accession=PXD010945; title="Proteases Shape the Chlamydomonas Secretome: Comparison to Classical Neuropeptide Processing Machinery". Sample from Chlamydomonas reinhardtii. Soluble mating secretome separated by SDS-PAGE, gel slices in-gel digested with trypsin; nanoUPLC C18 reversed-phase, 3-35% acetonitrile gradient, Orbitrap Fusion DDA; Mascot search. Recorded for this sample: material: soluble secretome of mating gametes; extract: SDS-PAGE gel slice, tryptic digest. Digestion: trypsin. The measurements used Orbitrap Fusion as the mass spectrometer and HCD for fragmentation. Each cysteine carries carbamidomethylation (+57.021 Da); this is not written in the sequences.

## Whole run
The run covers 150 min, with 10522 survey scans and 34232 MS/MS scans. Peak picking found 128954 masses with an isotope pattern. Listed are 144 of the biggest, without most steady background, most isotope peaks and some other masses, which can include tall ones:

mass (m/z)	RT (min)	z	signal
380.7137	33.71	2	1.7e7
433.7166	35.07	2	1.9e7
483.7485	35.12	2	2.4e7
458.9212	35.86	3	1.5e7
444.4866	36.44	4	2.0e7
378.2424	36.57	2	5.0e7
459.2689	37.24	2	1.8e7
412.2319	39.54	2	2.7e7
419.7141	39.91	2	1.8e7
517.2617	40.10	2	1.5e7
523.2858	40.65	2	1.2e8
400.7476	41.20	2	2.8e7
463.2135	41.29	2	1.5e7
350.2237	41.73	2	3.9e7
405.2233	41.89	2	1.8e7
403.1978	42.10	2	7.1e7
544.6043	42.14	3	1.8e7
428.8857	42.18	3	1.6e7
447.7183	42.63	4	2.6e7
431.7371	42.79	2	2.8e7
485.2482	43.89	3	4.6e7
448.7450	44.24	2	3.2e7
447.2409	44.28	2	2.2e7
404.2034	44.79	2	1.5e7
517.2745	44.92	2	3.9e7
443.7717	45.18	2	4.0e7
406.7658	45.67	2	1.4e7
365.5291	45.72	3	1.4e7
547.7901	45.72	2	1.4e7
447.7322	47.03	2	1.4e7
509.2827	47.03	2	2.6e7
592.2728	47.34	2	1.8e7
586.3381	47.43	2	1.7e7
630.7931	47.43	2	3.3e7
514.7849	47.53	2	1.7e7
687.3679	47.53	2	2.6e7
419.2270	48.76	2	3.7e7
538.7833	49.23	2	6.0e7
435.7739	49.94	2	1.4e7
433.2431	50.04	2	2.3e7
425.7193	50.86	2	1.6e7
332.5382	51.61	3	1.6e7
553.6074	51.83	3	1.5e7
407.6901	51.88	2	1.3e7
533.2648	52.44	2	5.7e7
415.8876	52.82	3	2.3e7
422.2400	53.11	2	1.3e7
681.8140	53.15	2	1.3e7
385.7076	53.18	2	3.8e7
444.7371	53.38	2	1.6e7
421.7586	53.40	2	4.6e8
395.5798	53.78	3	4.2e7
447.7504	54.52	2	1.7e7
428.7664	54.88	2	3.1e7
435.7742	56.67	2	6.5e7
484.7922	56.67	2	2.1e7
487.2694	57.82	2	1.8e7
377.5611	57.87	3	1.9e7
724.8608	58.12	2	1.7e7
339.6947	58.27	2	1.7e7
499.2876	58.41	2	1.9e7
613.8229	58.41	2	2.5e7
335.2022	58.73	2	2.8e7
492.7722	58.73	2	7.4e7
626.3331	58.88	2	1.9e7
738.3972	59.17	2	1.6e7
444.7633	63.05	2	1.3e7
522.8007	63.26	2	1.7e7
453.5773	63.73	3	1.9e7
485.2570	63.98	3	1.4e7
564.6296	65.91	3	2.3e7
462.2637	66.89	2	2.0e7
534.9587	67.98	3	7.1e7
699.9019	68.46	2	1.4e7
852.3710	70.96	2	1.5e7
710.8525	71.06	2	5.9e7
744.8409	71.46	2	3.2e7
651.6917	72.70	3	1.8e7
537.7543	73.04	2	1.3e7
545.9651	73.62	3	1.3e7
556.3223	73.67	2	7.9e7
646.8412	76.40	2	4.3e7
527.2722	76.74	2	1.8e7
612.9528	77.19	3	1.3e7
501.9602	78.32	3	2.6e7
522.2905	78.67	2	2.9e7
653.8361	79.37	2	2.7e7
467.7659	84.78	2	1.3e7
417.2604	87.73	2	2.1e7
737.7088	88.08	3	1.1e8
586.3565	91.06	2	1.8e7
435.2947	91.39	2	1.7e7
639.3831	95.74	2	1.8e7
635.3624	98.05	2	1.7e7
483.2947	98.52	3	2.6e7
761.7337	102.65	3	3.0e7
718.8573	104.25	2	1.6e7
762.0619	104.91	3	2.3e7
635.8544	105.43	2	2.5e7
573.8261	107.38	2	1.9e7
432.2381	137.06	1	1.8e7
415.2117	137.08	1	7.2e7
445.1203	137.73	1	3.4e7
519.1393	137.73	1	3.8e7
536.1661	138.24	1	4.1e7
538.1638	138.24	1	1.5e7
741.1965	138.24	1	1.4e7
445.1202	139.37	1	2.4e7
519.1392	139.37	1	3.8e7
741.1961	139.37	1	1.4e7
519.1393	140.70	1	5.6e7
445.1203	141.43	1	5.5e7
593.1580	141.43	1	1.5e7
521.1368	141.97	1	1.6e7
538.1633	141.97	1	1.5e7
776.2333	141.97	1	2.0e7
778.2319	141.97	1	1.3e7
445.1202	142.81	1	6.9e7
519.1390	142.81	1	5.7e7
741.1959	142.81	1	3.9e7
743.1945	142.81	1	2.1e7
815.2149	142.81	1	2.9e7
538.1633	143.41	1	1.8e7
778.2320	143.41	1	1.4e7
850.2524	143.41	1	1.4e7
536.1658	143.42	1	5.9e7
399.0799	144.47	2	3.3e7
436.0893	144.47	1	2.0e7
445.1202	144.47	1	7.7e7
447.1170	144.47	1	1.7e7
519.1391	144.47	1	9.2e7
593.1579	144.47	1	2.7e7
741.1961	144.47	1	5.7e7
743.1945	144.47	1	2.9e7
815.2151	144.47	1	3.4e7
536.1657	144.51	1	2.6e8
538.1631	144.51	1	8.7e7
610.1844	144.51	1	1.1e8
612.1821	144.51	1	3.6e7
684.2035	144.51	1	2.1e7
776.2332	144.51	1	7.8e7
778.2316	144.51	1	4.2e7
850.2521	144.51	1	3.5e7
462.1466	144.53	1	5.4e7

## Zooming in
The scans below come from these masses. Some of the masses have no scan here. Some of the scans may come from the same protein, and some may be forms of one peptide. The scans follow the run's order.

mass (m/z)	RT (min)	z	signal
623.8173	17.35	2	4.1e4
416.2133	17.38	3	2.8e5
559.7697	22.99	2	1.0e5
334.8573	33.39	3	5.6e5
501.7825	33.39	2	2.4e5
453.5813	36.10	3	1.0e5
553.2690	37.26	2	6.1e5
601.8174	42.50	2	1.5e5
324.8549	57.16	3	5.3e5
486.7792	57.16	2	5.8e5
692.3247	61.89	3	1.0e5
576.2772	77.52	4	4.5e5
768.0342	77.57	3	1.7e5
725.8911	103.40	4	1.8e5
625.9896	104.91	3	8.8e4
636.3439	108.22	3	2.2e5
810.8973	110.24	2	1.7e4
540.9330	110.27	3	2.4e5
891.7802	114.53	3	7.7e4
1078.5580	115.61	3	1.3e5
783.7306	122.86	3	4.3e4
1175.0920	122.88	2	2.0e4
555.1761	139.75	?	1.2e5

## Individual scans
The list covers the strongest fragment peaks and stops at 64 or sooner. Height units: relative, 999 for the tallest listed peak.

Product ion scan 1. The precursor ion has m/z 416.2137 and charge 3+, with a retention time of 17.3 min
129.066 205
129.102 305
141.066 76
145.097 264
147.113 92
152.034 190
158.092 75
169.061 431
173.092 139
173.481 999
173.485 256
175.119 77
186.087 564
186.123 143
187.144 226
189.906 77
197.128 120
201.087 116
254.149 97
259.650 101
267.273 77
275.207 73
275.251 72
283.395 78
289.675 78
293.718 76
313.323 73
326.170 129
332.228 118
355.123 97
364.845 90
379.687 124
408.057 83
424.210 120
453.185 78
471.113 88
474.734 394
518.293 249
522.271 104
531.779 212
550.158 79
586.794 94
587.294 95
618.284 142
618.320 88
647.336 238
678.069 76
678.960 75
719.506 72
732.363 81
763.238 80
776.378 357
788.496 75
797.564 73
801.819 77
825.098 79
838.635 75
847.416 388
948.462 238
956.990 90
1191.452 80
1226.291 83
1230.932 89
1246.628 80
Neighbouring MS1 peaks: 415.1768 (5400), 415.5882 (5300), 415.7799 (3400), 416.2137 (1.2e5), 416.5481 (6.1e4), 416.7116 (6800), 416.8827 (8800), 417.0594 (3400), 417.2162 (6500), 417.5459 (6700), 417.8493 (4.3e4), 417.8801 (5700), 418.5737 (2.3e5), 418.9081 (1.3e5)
Peak assignments: 147.113 is y1, 275.207 is y2, 332.228 is y3, 518.293 is y5, 259.650 is y5^2+, 647.336 is y6, 776.378 is y7, 847.416 is y8, 424.210 is y8^2+, 948.462 is y9, 474.734 is y9^2+, 186.087 is b2, 129.102 is y1-H2O, 379.687 is y7-H2O^2+, 522.271 is y10-H2O^2+, 586.794 is y11-NH3^2+, 169.061 is b2-NH3, 158.092 is a2, 1246.628 is precursor, 587.294 is y11-NH3^2+ isotope
Best candidate: GQLTAEEGEGKK - almost certain, 99%

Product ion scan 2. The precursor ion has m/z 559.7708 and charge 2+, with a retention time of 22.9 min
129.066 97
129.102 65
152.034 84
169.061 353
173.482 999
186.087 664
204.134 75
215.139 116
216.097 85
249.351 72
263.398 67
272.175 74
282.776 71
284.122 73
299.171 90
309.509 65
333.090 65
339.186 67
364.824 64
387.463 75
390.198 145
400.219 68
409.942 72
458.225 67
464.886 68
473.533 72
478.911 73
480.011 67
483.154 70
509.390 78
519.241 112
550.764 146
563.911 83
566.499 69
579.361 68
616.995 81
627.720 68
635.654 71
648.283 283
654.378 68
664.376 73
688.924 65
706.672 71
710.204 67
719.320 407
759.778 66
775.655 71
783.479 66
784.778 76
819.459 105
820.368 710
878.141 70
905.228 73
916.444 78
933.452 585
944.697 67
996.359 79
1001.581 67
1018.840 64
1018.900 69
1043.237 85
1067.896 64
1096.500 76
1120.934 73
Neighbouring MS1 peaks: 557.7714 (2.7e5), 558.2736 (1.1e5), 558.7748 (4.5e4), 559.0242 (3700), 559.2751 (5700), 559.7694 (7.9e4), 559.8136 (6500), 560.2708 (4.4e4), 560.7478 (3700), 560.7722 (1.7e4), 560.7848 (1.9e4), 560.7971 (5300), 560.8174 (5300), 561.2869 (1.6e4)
Relative to scan 1, this peptide measures about 128.09 Da lighter. Recurring here: that scan's b2. Moved by the same mass: scan 1's y3 to 204.134 (y2 here), y5 to 390.198 (y4 here), y6 to 519.241 (y5 here), y7 to 648.283 (y6 here), y8 to 719.320 (y7 here).
Peak assignments: 204.134 is y2, 390.198 is y4, 519.241 is y5, 648.283 is y6, 719.320 is y7, 820.368 is y8, 933.452 is y9, 186.087 is b2, 299.171 is b3, 400.219 is b4, 129.102 is y1-H2O, 458.225 is y9-H2O^2+, 169.061 is b2-NH3, 550.764 is precursor-H2O^2+, 215.139 is int. LT
Best candidate: GQLTAEEGEGK - almost certain, 99%

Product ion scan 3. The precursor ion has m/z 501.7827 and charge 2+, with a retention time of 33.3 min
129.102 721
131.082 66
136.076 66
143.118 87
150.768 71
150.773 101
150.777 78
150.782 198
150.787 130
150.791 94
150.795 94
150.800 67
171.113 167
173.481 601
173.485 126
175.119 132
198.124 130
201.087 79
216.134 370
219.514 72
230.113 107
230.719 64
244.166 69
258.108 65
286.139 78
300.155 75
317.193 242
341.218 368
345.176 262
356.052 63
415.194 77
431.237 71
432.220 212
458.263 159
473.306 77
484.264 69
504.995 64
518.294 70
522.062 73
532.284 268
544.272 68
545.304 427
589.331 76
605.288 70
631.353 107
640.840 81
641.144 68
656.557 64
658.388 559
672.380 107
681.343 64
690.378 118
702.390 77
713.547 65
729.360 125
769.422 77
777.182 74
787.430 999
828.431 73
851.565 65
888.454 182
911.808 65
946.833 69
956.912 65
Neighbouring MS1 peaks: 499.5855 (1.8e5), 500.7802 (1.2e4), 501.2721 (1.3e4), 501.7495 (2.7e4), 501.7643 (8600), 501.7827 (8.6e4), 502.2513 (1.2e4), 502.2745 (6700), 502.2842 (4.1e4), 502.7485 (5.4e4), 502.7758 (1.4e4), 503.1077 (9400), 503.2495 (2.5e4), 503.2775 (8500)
Peak assignments: 175.119 is y1, 317.193 is y3, 432.220 is y4, 545.304 is y5, 658.388 is y6, 787.430 is y7, 216.134 is b2, 345.176 is b3, 458.263 is b4, 415.194 is y4-NH3, 769.422 is y7-H2O, 198.124 is b2-H2O, 258.108 is int. DAA, 300.155 is int. LDA
Best candidate: SKEILDAAR - almost certain, 99%

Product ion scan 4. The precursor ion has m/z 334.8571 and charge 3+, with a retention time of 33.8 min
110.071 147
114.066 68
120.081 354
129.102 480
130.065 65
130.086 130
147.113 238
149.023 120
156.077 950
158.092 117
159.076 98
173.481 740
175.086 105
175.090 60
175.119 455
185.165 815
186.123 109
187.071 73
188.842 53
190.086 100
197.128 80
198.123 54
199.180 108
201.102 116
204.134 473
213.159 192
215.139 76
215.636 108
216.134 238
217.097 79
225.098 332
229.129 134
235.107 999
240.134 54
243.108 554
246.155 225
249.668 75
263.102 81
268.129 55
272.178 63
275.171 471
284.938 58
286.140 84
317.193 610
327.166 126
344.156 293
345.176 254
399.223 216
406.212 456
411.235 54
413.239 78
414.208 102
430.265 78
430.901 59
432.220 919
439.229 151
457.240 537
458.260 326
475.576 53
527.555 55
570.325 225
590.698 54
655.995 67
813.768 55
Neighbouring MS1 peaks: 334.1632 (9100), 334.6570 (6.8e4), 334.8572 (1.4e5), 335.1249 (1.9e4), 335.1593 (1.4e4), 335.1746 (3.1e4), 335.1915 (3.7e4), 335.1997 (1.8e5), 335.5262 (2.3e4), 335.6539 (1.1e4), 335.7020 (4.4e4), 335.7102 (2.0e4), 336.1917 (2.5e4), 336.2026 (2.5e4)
Same neutral mass as scan 3, in a different charge state. Recurring here: that scan's b2, b3, b4, y1, y3 and y4.
Peak assignments: 175.119 is y1, 246.155 is y2, 317.193 is y3, 432.220 is y4, 216.134 is b2, 345.176 is b3, 458.260 is b4, 158.092 is y1-NH3, 229.129 is y2-NH3, 414.208 is y4-H2O, 198.123 is b2-H2O, 327.166 is b3-H2O, 406.212 is b8-NH3^2+, 430.265 is a4, 413.239 is int. ILDA
Best candidate: SKEILDAAR - almost certain, 99%

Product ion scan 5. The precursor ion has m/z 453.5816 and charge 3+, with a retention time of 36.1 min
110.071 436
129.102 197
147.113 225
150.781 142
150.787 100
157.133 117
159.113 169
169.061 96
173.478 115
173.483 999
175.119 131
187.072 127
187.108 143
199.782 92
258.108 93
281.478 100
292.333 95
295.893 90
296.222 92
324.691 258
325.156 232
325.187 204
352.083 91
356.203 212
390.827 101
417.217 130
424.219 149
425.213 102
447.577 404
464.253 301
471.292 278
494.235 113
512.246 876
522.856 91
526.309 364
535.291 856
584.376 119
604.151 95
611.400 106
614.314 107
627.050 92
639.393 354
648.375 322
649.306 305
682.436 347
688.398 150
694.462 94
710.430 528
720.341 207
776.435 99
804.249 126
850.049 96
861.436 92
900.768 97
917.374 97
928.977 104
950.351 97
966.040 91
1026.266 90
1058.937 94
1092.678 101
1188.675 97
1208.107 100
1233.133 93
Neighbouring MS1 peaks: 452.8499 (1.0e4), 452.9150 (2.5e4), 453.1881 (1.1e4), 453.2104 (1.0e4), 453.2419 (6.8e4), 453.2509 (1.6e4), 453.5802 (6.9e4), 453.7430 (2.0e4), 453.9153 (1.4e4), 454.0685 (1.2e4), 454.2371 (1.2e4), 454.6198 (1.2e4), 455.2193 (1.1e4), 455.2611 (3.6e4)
Peak assignments: 175.119 is y1, 425.213 is y3, 512.246 is y4, 649.306 is y5, 325.156 is y5^2+, 720.341 is y6, 417.217 is y7^2+, 356.203 is b3, 526.309 is b5, 639.393 is b6, 710.430 is b7, 494.235 is y4-H2O, 611.400 is a6, 682.436 is a7, 447.577 is precursor-H2O^3+, 110.071 is imm H
Best candidate: RAQLGLAHSYSR - almost certain, 99%
Probably mixed in: EGALAM[Oxidation]AVK/2 at m/z 453.24, with 147.113 is y1, 187.072 is b2, 258.108 is b3, 464.253 is y4, 535.291 is y5, 648.375 is y6, 776.435 is y8

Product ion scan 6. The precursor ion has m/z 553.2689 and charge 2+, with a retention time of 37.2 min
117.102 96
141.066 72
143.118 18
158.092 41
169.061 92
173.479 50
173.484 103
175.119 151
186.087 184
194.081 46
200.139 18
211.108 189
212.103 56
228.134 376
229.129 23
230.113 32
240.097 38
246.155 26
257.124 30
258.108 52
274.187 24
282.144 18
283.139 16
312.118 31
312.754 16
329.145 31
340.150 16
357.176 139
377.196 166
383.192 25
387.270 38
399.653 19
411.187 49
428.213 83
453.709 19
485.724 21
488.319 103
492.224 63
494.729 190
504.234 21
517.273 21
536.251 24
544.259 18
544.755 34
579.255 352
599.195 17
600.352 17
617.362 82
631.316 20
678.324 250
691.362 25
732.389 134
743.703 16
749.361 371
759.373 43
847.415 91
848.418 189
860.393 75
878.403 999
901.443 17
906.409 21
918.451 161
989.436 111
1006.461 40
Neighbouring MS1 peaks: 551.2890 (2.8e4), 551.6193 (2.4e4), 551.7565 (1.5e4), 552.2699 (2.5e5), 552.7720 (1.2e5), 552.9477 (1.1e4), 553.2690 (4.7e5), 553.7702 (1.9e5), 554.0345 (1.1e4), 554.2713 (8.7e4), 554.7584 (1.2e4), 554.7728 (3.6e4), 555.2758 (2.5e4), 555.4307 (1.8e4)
Peak assignments: 175.119 is y1, 246.155 is y2, 377.196 is y3, 492.224 is y4, 579.255 is y5, 678.324 is y6, 749.361 is y7, 878.403 is y8, 1006.461 is y9, 228.134 is b2, 357.176 is b3, 428.213 is b4, 158.092 is y1-NH3, 229.129 is y2-NH3, 989.436 is y9-NH3, 494.729 is y9-H2O^2+, 211.108 is b2-NH3, 340.150 is b3-NH3, 411.187 is b4-NH3, 200.139 is a2, 544.259 is precursor-H2O^2+, 544.755 is precursor-NH3^2+, 230.113 is int. QE-CO, 240.097 is int. QE-H2O, 258.108 is int. QE, 329.145 is int. QEA
Best candidate: VQEAVSDMAR - almost certain, 99%
Probably mixed in: ANADDETLVR/2 at m/z 552.27, with 186.087 is b2, 257.124 is b3, 274.187 is y2, 387.270 is y3, 488.319 is y4, 617.362 is y5, 732.389 is y6, 847.415 is y7, 918.451 is y8

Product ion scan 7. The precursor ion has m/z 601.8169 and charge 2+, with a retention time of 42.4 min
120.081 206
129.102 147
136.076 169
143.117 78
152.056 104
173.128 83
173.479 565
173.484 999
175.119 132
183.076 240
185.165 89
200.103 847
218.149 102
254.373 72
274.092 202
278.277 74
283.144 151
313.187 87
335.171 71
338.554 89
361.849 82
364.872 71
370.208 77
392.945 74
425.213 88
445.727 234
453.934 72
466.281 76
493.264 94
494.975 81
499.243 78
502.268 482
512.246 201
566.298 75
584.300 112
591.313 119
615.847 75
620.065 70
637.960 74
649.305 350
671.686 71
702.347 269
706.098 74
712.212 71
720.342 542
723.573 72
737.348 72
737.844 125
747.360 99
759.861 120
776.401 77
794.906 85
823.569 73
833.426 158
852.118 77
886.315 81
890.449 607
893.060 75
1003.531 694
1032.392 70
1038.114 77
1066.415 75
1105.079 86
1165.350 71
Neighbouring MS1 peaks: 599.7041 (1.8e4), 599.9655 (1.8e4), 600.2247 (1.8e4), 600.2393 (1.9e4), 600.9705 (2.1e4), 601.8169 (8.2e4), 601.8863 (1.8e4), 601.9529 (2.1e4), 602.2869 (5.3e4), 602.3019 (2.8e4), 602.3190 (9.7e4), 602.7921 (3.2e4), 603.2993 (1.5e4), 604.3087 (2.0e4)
Compared with scan 5, the neutral mass is about 156.10 Da lighter. The peaks in common include scan 5's y1, y3, y4, y5 and y6. Moved by the same mass: scan 5's b3 to 200.103 (b2 here), b5 to 370.208 (b4 here).
Peak assignments: 175.119 is y1, 425.213 is y3, 512.246 is y4, 649.305 is y5, 720.342 is y6, 833.426 is y7, 890.449 is y8, 445.727 is y8^2+, 1003.531 is y9, 502.268 is y9^2+, 566.298 is y10^2+, 200.103 is b2, 313.187 is b3, 370.208 is b4, 493.264 is y9-H2O^2+, 183.076 is b2-NH3, 136.076 is imm Y
Best candidate: AQLGLAHSYSR - almost certain, 99%

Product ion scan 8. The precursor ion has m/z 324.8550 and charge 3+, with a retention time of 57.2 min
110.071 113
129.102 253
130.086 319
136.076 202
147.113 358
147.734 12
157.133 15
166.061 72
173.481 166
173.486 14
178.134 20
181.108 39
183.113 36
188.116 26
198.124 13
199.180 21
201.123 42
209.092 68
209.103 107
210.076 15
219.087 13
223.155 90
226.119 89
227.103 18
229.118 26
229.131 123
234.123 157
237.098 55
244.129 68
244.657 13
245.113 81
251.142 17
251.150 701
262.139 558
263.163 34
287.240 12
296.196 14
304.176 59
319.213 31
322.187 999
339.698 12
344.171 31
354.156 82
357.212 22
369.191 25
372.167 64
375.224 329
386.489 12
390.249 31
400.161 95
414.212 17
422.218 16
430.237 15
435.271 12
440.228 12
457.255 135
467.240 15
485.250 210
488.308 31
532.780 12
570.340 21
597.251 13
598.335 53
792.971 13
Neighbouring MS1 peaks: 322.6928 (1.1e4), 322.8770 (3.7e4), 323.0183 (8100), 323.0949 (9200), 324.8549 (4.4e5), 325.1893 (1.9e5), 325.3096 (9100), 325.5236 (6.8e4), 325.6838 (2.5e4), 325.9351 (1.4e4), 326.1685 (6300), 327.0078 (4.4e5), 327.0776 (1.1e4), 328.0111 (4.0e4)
Peak assignments: 147.113 is y1, 262.139 is y2, 375.224 is y3, 188.116 is y3^2+, 488.308 is y4, 244.657 is y4^2+, 430.237 is y7^2+, 251.150 is b2, 322.187 is b3, 485.250 is b4, 598.335 is b5, 129.102 is y1-H2O, 130.086 is y1-NH3, 244.129 is y2-H2O, 245.113 is y2-NH3, 357.212 is y3-H2O, 304.176 is b3-H2O, 467.240 is b4-H2O, 234.123 is b4-H2O^2+, 223.155 is a2, 457.255 is a4, 570.340 is a5, 181.108 is int. HA-CO, 201.123 is int. LD-CO, 209.103 is int. HA, 229.118 is int. LD, 372.167 is int. HAY, 110.071 is imm H, 136.076 is imm Y
Best candidate: LHAYLLDK - almost certain, 99%

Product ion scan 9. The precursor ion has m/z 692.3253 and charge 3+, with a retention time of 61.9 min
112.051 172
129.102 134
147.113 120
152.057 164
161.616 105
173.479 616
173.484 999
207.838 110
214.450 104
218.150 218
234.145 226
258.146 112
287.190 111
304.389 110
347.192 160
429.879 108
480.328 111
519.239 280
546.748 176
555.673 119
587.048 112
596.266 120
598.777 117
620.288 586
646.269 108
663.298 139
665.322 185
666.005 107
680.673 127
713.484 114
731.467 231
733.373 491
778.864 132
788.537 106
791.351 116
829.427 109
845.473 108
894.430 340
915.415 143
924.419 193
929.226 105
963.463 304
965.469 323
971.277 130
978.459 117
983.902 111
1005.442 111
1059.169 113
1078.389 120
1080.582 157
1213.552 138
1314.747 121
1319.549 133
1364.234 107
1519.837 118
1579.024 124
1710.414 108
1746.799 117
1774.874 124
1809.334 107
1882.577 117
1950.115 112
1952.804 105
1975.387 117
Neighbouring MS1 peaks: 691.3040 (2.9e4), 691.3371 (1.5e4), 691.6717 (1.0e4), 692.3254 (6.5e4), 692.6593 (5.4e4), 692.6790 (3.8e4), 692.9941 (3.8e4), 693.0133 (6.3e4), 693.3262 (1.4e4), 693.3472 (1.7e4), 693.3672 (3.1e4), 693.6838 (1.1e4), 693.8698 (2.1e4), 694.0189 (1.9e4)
Peak assignments: 147.113 is y1, 218.150 is y2, 347.192 is y3, 519.239 is y5, 620.288 is y6, 733.373 is y7, 963.463 is y9, 924.419 is y17^2+, 894.430 is b9, 965.469 is b10, 1213.552 is b12, 778.864 is b15^2+, 129.102 is y1-H2O, 546.748 is y10-H2O^2+, 915.415 is y17-H2O^2+, 258.146 is int. GLS
Best candidate: GGLSEEHLAAM[Oxidation]TEITGDEAK - almost certain, 99%

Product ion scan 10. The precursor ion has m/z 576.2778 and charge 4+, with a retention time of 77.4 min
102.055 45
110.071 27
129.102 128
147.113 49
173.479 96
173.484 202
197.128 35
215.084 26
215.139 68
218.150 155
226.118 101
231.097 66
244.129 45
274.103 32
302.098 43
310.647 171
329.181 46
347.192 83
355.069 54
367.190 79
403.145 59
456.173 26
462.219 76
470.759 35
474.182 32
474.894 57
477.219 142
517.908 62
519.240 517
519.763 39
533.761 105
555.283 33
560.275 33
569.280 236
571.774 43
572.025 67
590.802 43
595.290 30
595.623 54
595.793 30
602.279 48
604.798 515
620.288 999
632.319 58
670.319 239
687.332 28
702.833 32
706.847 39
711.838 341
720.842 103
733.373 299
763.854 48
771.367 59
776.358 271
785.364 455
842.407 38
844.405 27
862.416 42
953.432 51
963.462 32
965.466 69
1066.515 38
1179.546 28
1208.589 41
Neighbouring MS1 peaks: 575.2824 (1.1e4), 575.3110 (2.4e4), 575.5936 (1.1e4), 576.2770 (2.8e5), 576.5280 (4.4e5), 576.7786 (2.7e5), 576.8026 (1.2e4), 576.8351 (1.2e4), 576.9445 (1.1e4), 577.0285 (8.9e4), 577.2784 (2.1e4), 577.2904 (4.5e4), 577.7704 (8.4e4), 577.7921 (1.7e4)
Relative to scan 9, the neutral mass is about 227.13 Da heavier. Shared peaks include that scan's y1, y2, y3, y5, y6, y7 and y9.
Peak assignments: 147.113 is y1, 218.150 is y2, 347.192 is y3, 462.219 is y4, 519.240 is y5, 620.288 is y6, 310.647 is y6^2+, 733.373 is y7, 367.190 is y7^2+, 862.416 is y8, 963.462 is y9, 244.129 is b2, 687.332 is b7, 953.432 is b9, 477.219 is b9^2+, 1066.515 is b10, 533.761 is b10^2+, 569.280 is b11^2+, 1208.589 is b12, 604.798 is b12^2+, 670.319 is b13^2+, 720.842 is b14^2+, 785.364 is b15^2+, 595.290 is b17^3+, 129.102 is y1-H2O, 329.181 is y3-H2O, 602.279 is y6-H2O, 844.405 is y8-H2O, 226.118 is b2-H2O, 560.275 is b11-H2O^2+, 595.793 is b12-H2O^2+, 711.838 is b14-H2O^2+, 776.358 is b15-H2O^2+, 571.774 is precursor-H2O^4+, 572.025 is precursor-NH3^4+, 197.128 is int. IT-H2O, 215.139 is int. IT, 231.097 is int. TE, 274.103 is int. TGD, 302.098 is int. GDE, 403.145 is int. TGDE, 102.055 is imm E, 110.071 is imm H, 595.623 is b17^3+ isotope
Best candidate: DKGGLSEEHLAAMTEITGDEAK - almost certain, 99%

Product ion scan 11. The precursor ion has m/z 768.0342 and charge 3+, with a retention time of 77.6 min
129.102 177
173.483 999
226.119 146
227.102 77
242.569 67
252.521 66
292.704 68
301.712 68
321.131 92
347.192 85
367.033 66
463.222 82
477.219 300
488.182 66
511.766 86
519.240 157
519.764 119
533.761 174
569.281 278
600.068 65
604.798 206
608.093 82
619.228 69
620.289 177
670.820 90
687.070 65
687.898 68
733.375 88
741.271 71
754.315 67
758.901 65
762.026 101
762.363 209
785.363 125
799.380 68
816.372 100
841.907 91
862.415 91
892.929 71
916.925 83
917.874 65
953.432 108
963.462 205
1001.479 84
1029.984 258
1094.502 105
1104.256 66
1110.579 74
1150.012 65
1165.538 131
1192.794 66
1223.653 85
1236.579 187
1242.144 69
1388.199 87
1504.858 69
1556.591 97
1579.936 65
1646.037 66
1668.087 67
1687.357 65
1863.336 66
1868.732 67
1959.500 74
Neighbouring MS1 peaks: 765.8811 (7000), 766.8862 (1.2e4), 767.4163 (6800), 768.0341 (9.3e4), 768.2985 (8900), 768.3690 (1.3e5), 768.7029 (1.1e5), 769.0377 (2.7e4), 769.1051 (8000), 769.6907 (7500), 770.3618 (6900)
The same neutral mass as scan 10, at another charge and at about the same time. Shared peaks include that scan's b12^2+, b15^2+, y3, y5, y6, y7, y8 and y9.
Peak assignments: 347.192 is y3, 519.240 is y5, 620.289 is y6, 733.375 is y7, 862.415 is y8, 963.462 is y9, 1094.502 is y10, 1165.538 is y11, 1236.579 is y12, 1001.479 is y19^2+, 1029.984 is y20^2+, 816.372 is b8, 953.432 is b9, 477.219 is b9^2+, 533.761 is b10^2+, 569.281 is b11^2+, 604.798 is b12^2+, 785.363 is b15^2+, 841.907 is b16^2+, 129.102 is y1-H2O, 799.380 is y15-H2O^2+, 226.119 is b2-H2O, 227.102 is b2-NH3, 762.026 is precursor-H2O^3+, 762.363 is precursor-NH3^3+
Best candidate: DKGGLSEEHLAAMTEITGDEAK - almost certain, 99%

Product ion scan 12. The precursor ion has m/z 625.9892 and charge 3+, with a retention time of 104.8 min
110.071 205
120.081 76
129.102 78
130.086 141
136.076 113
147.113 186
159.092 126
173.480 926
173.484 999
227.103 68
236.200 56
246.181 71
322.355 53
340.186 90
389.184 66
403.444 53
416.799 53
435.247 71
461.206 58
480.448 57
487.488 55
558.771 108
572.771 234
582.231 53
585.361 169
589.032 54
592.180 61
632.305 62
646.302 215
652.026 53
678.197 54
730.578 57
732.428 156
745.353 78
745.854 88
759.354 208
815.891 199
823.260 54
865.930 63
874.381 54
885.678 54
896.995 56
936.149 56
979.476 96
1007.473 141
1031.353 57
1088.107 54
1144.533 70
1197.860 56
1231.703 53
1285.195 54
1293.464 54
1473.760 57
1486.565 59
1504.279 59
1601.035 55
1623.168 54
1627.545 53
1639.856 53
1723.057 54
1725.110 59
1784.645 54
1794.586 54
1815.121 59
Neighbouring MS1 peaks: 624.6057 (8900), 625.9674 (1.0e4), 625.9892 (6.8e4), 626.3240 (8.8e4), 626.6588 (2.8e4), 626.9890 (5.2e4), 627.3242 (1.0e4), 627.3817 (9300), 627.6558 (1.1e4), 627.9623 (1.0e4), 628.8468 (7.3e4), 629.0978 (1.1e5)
Peak assignments: 147.113 is y1, 246.181 is y2, 585.361 is y5, 732.428 is y6, 435.247 is y7^2+, 1007.473 is b7, 1144.533 is b8, 572.771 is b8^2+, 646.302 is b9^2+, 759.354 is b11^2+, 815.891 is b12^2+, 129.102 is y1-H2O, 130.086 is y1-NH3, 120.081 is b2-NH3^2+, 979.476 is a7, 340.186 is int. PEL, 110.071 is imm H, 136.076 is imm Y, 159.092 is imm W
Best candidate: VREWYSWHFPELVK - highly likely, 90%

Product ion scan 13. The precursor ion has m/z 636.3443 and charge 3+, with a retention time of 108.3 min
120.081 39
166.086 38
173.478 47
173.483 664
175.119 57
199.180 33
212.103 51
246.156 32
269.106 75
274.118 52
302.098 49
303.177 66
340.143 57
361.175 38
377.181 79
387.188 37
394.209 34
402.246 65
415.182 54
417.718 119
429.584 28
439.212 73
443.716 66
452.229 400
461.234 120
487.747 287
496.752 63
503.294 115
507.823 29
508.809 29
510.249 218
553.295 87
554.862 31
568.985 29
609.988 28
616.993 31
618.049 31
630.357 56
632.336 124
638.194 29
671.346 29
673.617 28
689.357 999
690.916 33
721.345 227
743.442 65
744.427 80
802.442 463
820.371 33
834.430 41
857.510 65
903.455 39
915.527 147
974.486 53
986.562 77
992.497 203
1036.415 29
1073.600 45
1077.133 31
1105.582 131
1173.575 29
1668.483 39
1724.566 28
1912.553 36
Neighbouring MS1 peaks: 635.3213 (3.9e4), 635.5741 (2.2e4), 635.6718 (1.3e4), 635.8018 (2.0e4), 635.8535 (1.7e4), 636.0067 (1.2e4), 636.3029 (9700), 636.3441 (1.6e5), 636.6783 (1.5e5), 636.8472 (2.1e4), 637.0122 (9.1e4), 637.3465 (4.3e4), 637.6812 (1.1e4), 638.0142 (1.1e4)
Peak assignments: 175.119 is y1, 246.156 is y2, 303.177 is y3, 402.246 is y4, 503.294 is y5, 632.336 is y6, 689.357 is y7, 802.442 is y8, 915.527 is y9, 986.562 is y10, 1073.600 is y11, 269.106 is b2, 340.143 is b3, 439.212 is b4, 510.249 is b5, 721.345 is b7, 361.175 is b7^2+, 834.430 is b8, 417.718 is b8^2+, 461.234 is b9^2+, 992.497 is b10, 496.752 is b10^2+, 1105.582 is b11, 553.295 is b11^2+, 671.346 is y7-H2O, 903.455 is b9-H2O, 452.229 is b9-H2O^2+, 974.486 is b10-H2O, 487.747 is b10-H2O^2+, 212.103 is int. PN, 387.188 is int. GETV
Best candidate: MHAVAPNLSALIGETVGAR - almost certain, 99%

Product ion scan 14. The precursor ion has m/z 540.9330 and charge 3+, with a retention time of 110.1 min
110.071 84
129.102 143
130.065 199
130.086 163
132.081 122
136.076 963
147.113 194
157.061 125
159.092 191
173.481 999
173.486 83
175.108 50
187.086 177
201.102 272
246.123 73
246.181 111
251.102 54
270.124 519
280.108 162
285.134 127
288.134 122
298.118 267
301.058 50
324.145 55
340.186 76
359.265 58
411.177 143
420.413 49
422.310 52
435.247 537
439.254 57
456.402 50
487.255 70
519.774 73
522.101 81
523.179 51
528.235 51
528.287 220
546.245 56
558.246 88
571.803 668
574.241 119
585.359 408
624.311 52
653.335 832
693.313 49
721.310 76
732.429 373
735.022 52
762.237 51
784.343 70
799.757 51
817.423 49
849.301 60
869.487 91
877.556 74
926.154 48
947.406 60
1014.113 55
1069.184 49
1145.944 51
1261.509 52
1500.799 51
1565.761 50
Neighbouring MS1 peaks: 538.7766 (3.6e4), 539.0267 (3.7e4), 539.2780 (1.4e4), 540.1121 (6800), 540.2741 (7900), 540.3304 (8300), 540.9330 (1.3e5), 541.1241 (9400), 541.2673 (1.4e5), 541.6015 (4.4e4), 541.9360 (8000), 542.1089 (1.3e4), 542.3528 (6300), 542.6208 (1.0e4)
Relative to scan 12, this peptide measures about 255.17 Da lighter. The peaks in common include scan 12's y1, y2, y5, y6 and y7^2+.
Peak assignments: 147.113 is y1, 246.181 is y2, 359.265 is y3, 585.359 is y5, 732.429 is y6, 869.487 is y7, 435.247 is y7^2+, 528.287 is y8^2+, 571.803 is y9^2+, 653.335 is y10^2+, 129.102 is y1-H2O, 130.086 is y1-NH3, 519.774 is y8-NH3^2+, 298.118 is b2-H2O, 288.134 is a2, 251.102 is int. YS, 285.134 is int. HF, 324.145 is int. WH, 340.186 is int. PEL, 411.177 is int. SWH, 439.254 is int. PELV, 487.255 is int. FPEL, 558.246 is int. SWHF, 574.241 is int. YSWH, 110.071 is imm H, 136.076 is imm Y, 159.092 is imm W
Best candidate: EWYSWHFPELVK - almost certain, 99%

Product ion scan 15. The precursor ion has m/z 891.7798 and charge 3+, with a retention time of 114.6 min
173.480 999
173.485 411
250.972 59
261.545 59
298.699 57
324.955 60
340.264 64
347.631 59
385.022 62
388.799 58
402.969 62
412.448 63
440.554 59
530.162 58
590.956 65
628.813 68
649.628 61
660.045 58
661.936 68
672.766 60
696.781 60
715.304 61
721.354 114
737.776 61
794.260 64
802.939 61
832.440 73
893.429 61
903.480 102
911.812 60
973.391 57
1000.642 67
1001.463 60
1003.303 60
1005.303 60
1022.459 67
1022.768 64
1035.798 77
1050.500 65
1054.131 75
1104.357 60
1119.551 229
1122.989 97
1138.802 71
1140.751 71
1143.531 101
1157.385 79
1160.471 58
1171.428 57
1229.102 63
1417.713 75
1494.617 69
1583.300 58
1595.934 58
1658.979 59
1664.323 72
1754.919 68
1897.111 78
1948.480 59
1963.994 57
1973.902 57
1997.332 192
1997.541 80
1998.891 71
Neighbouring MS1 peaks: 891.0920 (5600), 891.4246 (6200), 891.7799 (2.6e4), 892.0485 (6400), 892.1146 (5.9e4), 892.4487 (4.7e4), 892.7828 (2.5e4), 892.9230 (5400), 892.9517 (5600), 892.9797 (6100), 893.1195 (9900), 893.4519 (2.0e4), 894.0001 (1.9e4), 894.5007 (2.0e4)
Peak assignments: 832.440 is y7, 903.480 is y8, 1119.551 is y10, 1417.713 is y13, 1143.531 is b11
Best candidate: PFPSAADSLEQINAISEANLTDELK - about even, 60%

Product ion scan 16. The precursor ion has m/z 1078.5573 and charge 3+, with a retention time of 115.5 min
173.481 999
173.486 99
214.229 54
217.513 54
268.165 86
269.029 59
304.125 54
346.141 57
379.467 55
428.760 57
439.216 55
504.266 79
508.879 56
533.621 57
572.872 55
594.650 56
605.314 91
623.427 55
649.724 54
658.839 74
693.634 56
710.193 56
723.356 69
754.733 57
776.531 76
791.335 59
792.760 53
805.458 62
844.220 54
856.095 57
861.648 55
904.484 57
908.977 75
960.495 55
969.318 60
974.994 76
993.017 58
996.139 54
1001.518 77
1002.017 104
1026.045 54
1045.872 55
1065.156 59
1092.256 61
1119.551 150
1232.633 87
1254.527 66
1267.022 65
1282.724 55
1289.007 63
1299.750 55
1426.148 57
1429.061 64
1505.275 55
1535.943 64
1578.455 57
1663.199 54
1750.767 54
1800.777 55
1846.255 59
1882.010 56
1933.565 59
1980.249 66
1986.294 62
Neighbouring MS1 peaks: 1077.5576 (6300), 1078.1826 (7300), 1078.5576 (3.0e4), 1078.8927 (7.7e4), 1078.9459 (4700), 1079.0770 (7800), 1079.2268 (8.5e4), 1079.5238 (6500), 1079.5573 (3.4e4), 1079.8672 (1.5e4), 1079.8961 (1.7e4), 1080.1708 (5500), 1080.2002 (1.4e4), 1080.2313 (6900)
Peak assignments: 504.266 is y4, 605.314 is y5, 1119.551 is y10, 1232.633 is y11, 805.458 is b7, 908.977 is b17^2+, 1001.518 is b19^2+, 268.165 is b3-H2O, 1002.017 is b19^2+ isotope
Best candidate: LTAFKPFPSAADSLEQINAISEANLTDELK - about even, 60%

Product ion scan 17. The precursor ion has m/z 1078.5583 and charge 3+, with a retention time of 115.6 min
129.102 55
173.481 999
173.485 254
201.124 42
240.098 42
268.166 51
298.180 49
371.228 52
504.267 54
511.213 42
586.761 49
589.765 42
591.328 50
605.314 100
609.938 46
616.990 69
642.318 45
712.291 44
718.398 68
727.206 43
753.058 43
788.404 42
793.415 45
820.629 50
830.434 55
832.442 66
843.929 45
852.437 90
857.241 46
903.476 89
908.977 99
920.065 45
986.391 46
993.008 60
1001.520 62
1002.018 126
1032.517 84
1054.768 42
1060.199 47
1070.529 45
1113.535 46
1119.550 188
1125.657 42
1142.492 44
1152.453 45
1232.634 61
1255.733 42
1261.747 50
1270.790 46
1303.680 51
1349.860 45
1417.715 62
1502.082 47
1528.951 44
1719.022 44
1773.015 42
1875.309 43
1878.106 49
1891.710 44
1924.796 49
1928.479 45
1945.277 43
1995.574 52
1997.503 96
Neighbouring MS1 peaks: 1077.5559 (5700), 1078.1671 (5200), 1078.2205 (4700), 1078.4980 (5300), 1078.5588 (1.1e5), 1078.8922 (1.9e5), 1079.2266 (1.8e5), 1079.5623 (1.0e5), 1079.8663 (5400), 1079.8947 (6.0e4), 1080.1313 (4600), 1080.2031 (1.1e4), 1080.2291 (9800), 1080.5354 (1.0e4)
Peak assignments: 504.267 is y4, 605.314 is y5, 718.398 is y6, 832.442 is y7, 903.476 is y8, 1032.517 is y9, 1119.550 is y10, 1232.634 is y11, 1303.680 is y12, 1417.715 is y13, 788.404 is b15^2+, 852.437 is b16^2+, 908.977 is b17^2+, 1001.520 is b19^2+, 129.102 is y1-H2O, 371.228 is y3-H2O, 268.166 is b3-H2O, 843.929 is b16-NH3^2+, 993.008 is b19-NH3^2+, 1002.018 is b19^2+ isotope
Best candidate: LTAFKPFPSAADSLEQINAISEANLTDELK - highly likely, 90%

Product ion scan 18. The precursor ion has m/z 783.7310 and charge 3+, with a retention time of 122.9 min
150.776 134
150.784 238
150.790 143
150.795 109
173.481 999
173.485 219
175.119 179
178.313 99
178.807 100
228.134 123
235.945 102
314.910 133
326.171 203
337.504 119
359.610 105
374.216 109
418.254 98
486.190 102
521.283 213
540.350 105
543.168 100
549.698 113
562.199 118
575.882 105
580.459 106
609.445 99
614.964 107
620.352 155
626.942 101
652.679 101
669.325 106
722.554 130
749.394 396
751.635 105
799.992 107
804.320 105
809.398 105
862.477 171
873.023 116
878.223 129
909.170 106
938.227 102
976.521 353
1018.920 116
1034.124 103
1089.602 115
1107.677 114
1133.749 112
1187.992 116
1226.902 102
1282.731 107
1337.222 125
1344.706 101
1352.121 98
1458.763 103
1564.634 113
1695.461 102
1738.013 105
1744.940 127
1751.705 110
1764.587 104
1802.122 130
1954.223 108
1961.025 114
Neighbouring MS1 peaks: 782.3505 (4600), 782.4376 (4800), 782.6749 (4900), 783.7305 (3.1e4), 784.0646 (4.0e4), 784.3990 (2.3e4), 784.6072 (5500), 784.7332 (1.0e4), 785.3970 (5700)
Peak assignments: 175.119 is y1, 374.216 is y3, 521.283 is y4, 620.352 is y5, 749.394 is y6, 862.477 is y7, 976.521 is y8, 1089.602 is y9, 804.320 is b8-H2O
Best candidate: SSM[Oxidation]GQDISPIDLLNIEVFAQR - highly likely, 90%

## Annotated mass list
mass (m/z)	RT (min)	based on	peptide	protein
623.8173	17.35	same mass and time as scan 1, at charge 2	GQLTAEEGEGKK	Nucleolar protein 56 (A0A2K3D4E7)
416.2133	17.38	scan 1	GQLTAEEGEGKK	Nucleolar protein 56 (A0A2K3D4E7)
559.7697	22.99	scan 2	GQLTAEEGEGK	Nucleolar protein 56 (A0A2K3D4E7)
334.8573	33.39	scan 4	SKEILDAAR	Nucleolar protein 56 (A0A2K3D4E7)
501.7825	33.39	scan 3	SKEILDAAR	Nucleolar protein 56 (A0A2K3D4E7)
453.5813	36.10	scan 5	RAQLGLAHSYSR	Nucleolar protein 56 (A0A2K3D4E7)
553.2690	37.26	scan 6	VQEAVSDMAR	Nucleolar protein 56 (A0A2K3D4E7)
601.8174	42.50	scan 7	AQLGLAHSYSR	Nucleolar protein 56 (A0A2K3D4E7)
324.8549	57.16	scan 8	LHAYLLDK	Nucleolar protein 56 (A0A2K3D4E7)
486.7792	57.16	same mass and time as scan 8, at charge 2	LHAYLLDK	Nucleolar protein 56 (A0A2K3D4E7)
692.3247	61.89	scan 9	GGLSEEHLAAM[Oxidation]TEITGDEAK	Nucleolar protein 56 (A0A2K3D4E7)
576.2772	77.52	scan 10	DKGGLSEEHLAAMTEITGDEAK	Nucleolar protein 56 (A0A2K3D4E7)
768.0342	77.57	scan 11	DKGGLSEEHLAAMTEITGDEAK	Nucleolar protein 56 (A0A2K3D4E7)
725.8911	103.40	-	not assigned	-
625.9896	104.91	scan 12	VREWYSWHFPELVK	Nucleolar protein 56 (A0A2K3D4E7)
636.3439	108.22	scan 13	MHAVAPNLSALIGETVGAR	Nucleolar protein 56 (A0A2K3D4E7)
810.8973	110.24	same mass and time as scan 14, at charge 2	EWYSWHFPELVK	Nucleolar protein 56 (A0A2K3D4E7)
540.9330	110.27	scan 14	EWYSWHFPELVK	Nucleolar protein 56 (A0A2K3D4E7)
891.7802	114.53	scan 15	PFPSAADSLEQINAISEANLTDELK (uncertain)	Nucleolar protein 56 (A0A2K3D4E7), if the peptide is right
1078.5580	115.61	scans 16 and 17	LTAFKPFPSAADSLEQINAISEANLTDELK	Nucleolar protein 56 (A0A2K3D4E7)
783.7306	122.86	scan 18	SSM[Oxidation]GQDISPIDLLNIEVFAQR	Nucleolar protein 56 (A0A2K3D4E7)
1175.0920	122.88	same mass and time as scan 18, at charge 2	SSM[Oxidation]GQDISPIDLLNIEVFAQR	Nucleolar protein 56 (A0A2K3D4E7)
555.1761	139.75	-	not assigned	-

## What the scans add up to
- Scans 1, 2, 3, 4, 5, 6, 7, 8, 9, 10, 11, 12, 13, 14, 17 and 18: 14 peptides of Nucleolar protein 56 (CHLRE_12g525200v5, A0A2K3D4E7). These scans cover residues 31-40, 47-76, 145-156, 191-204, 221-272, 283-309 and 432-443 of its 503 residues. Scans 15 and 16 may belong here too.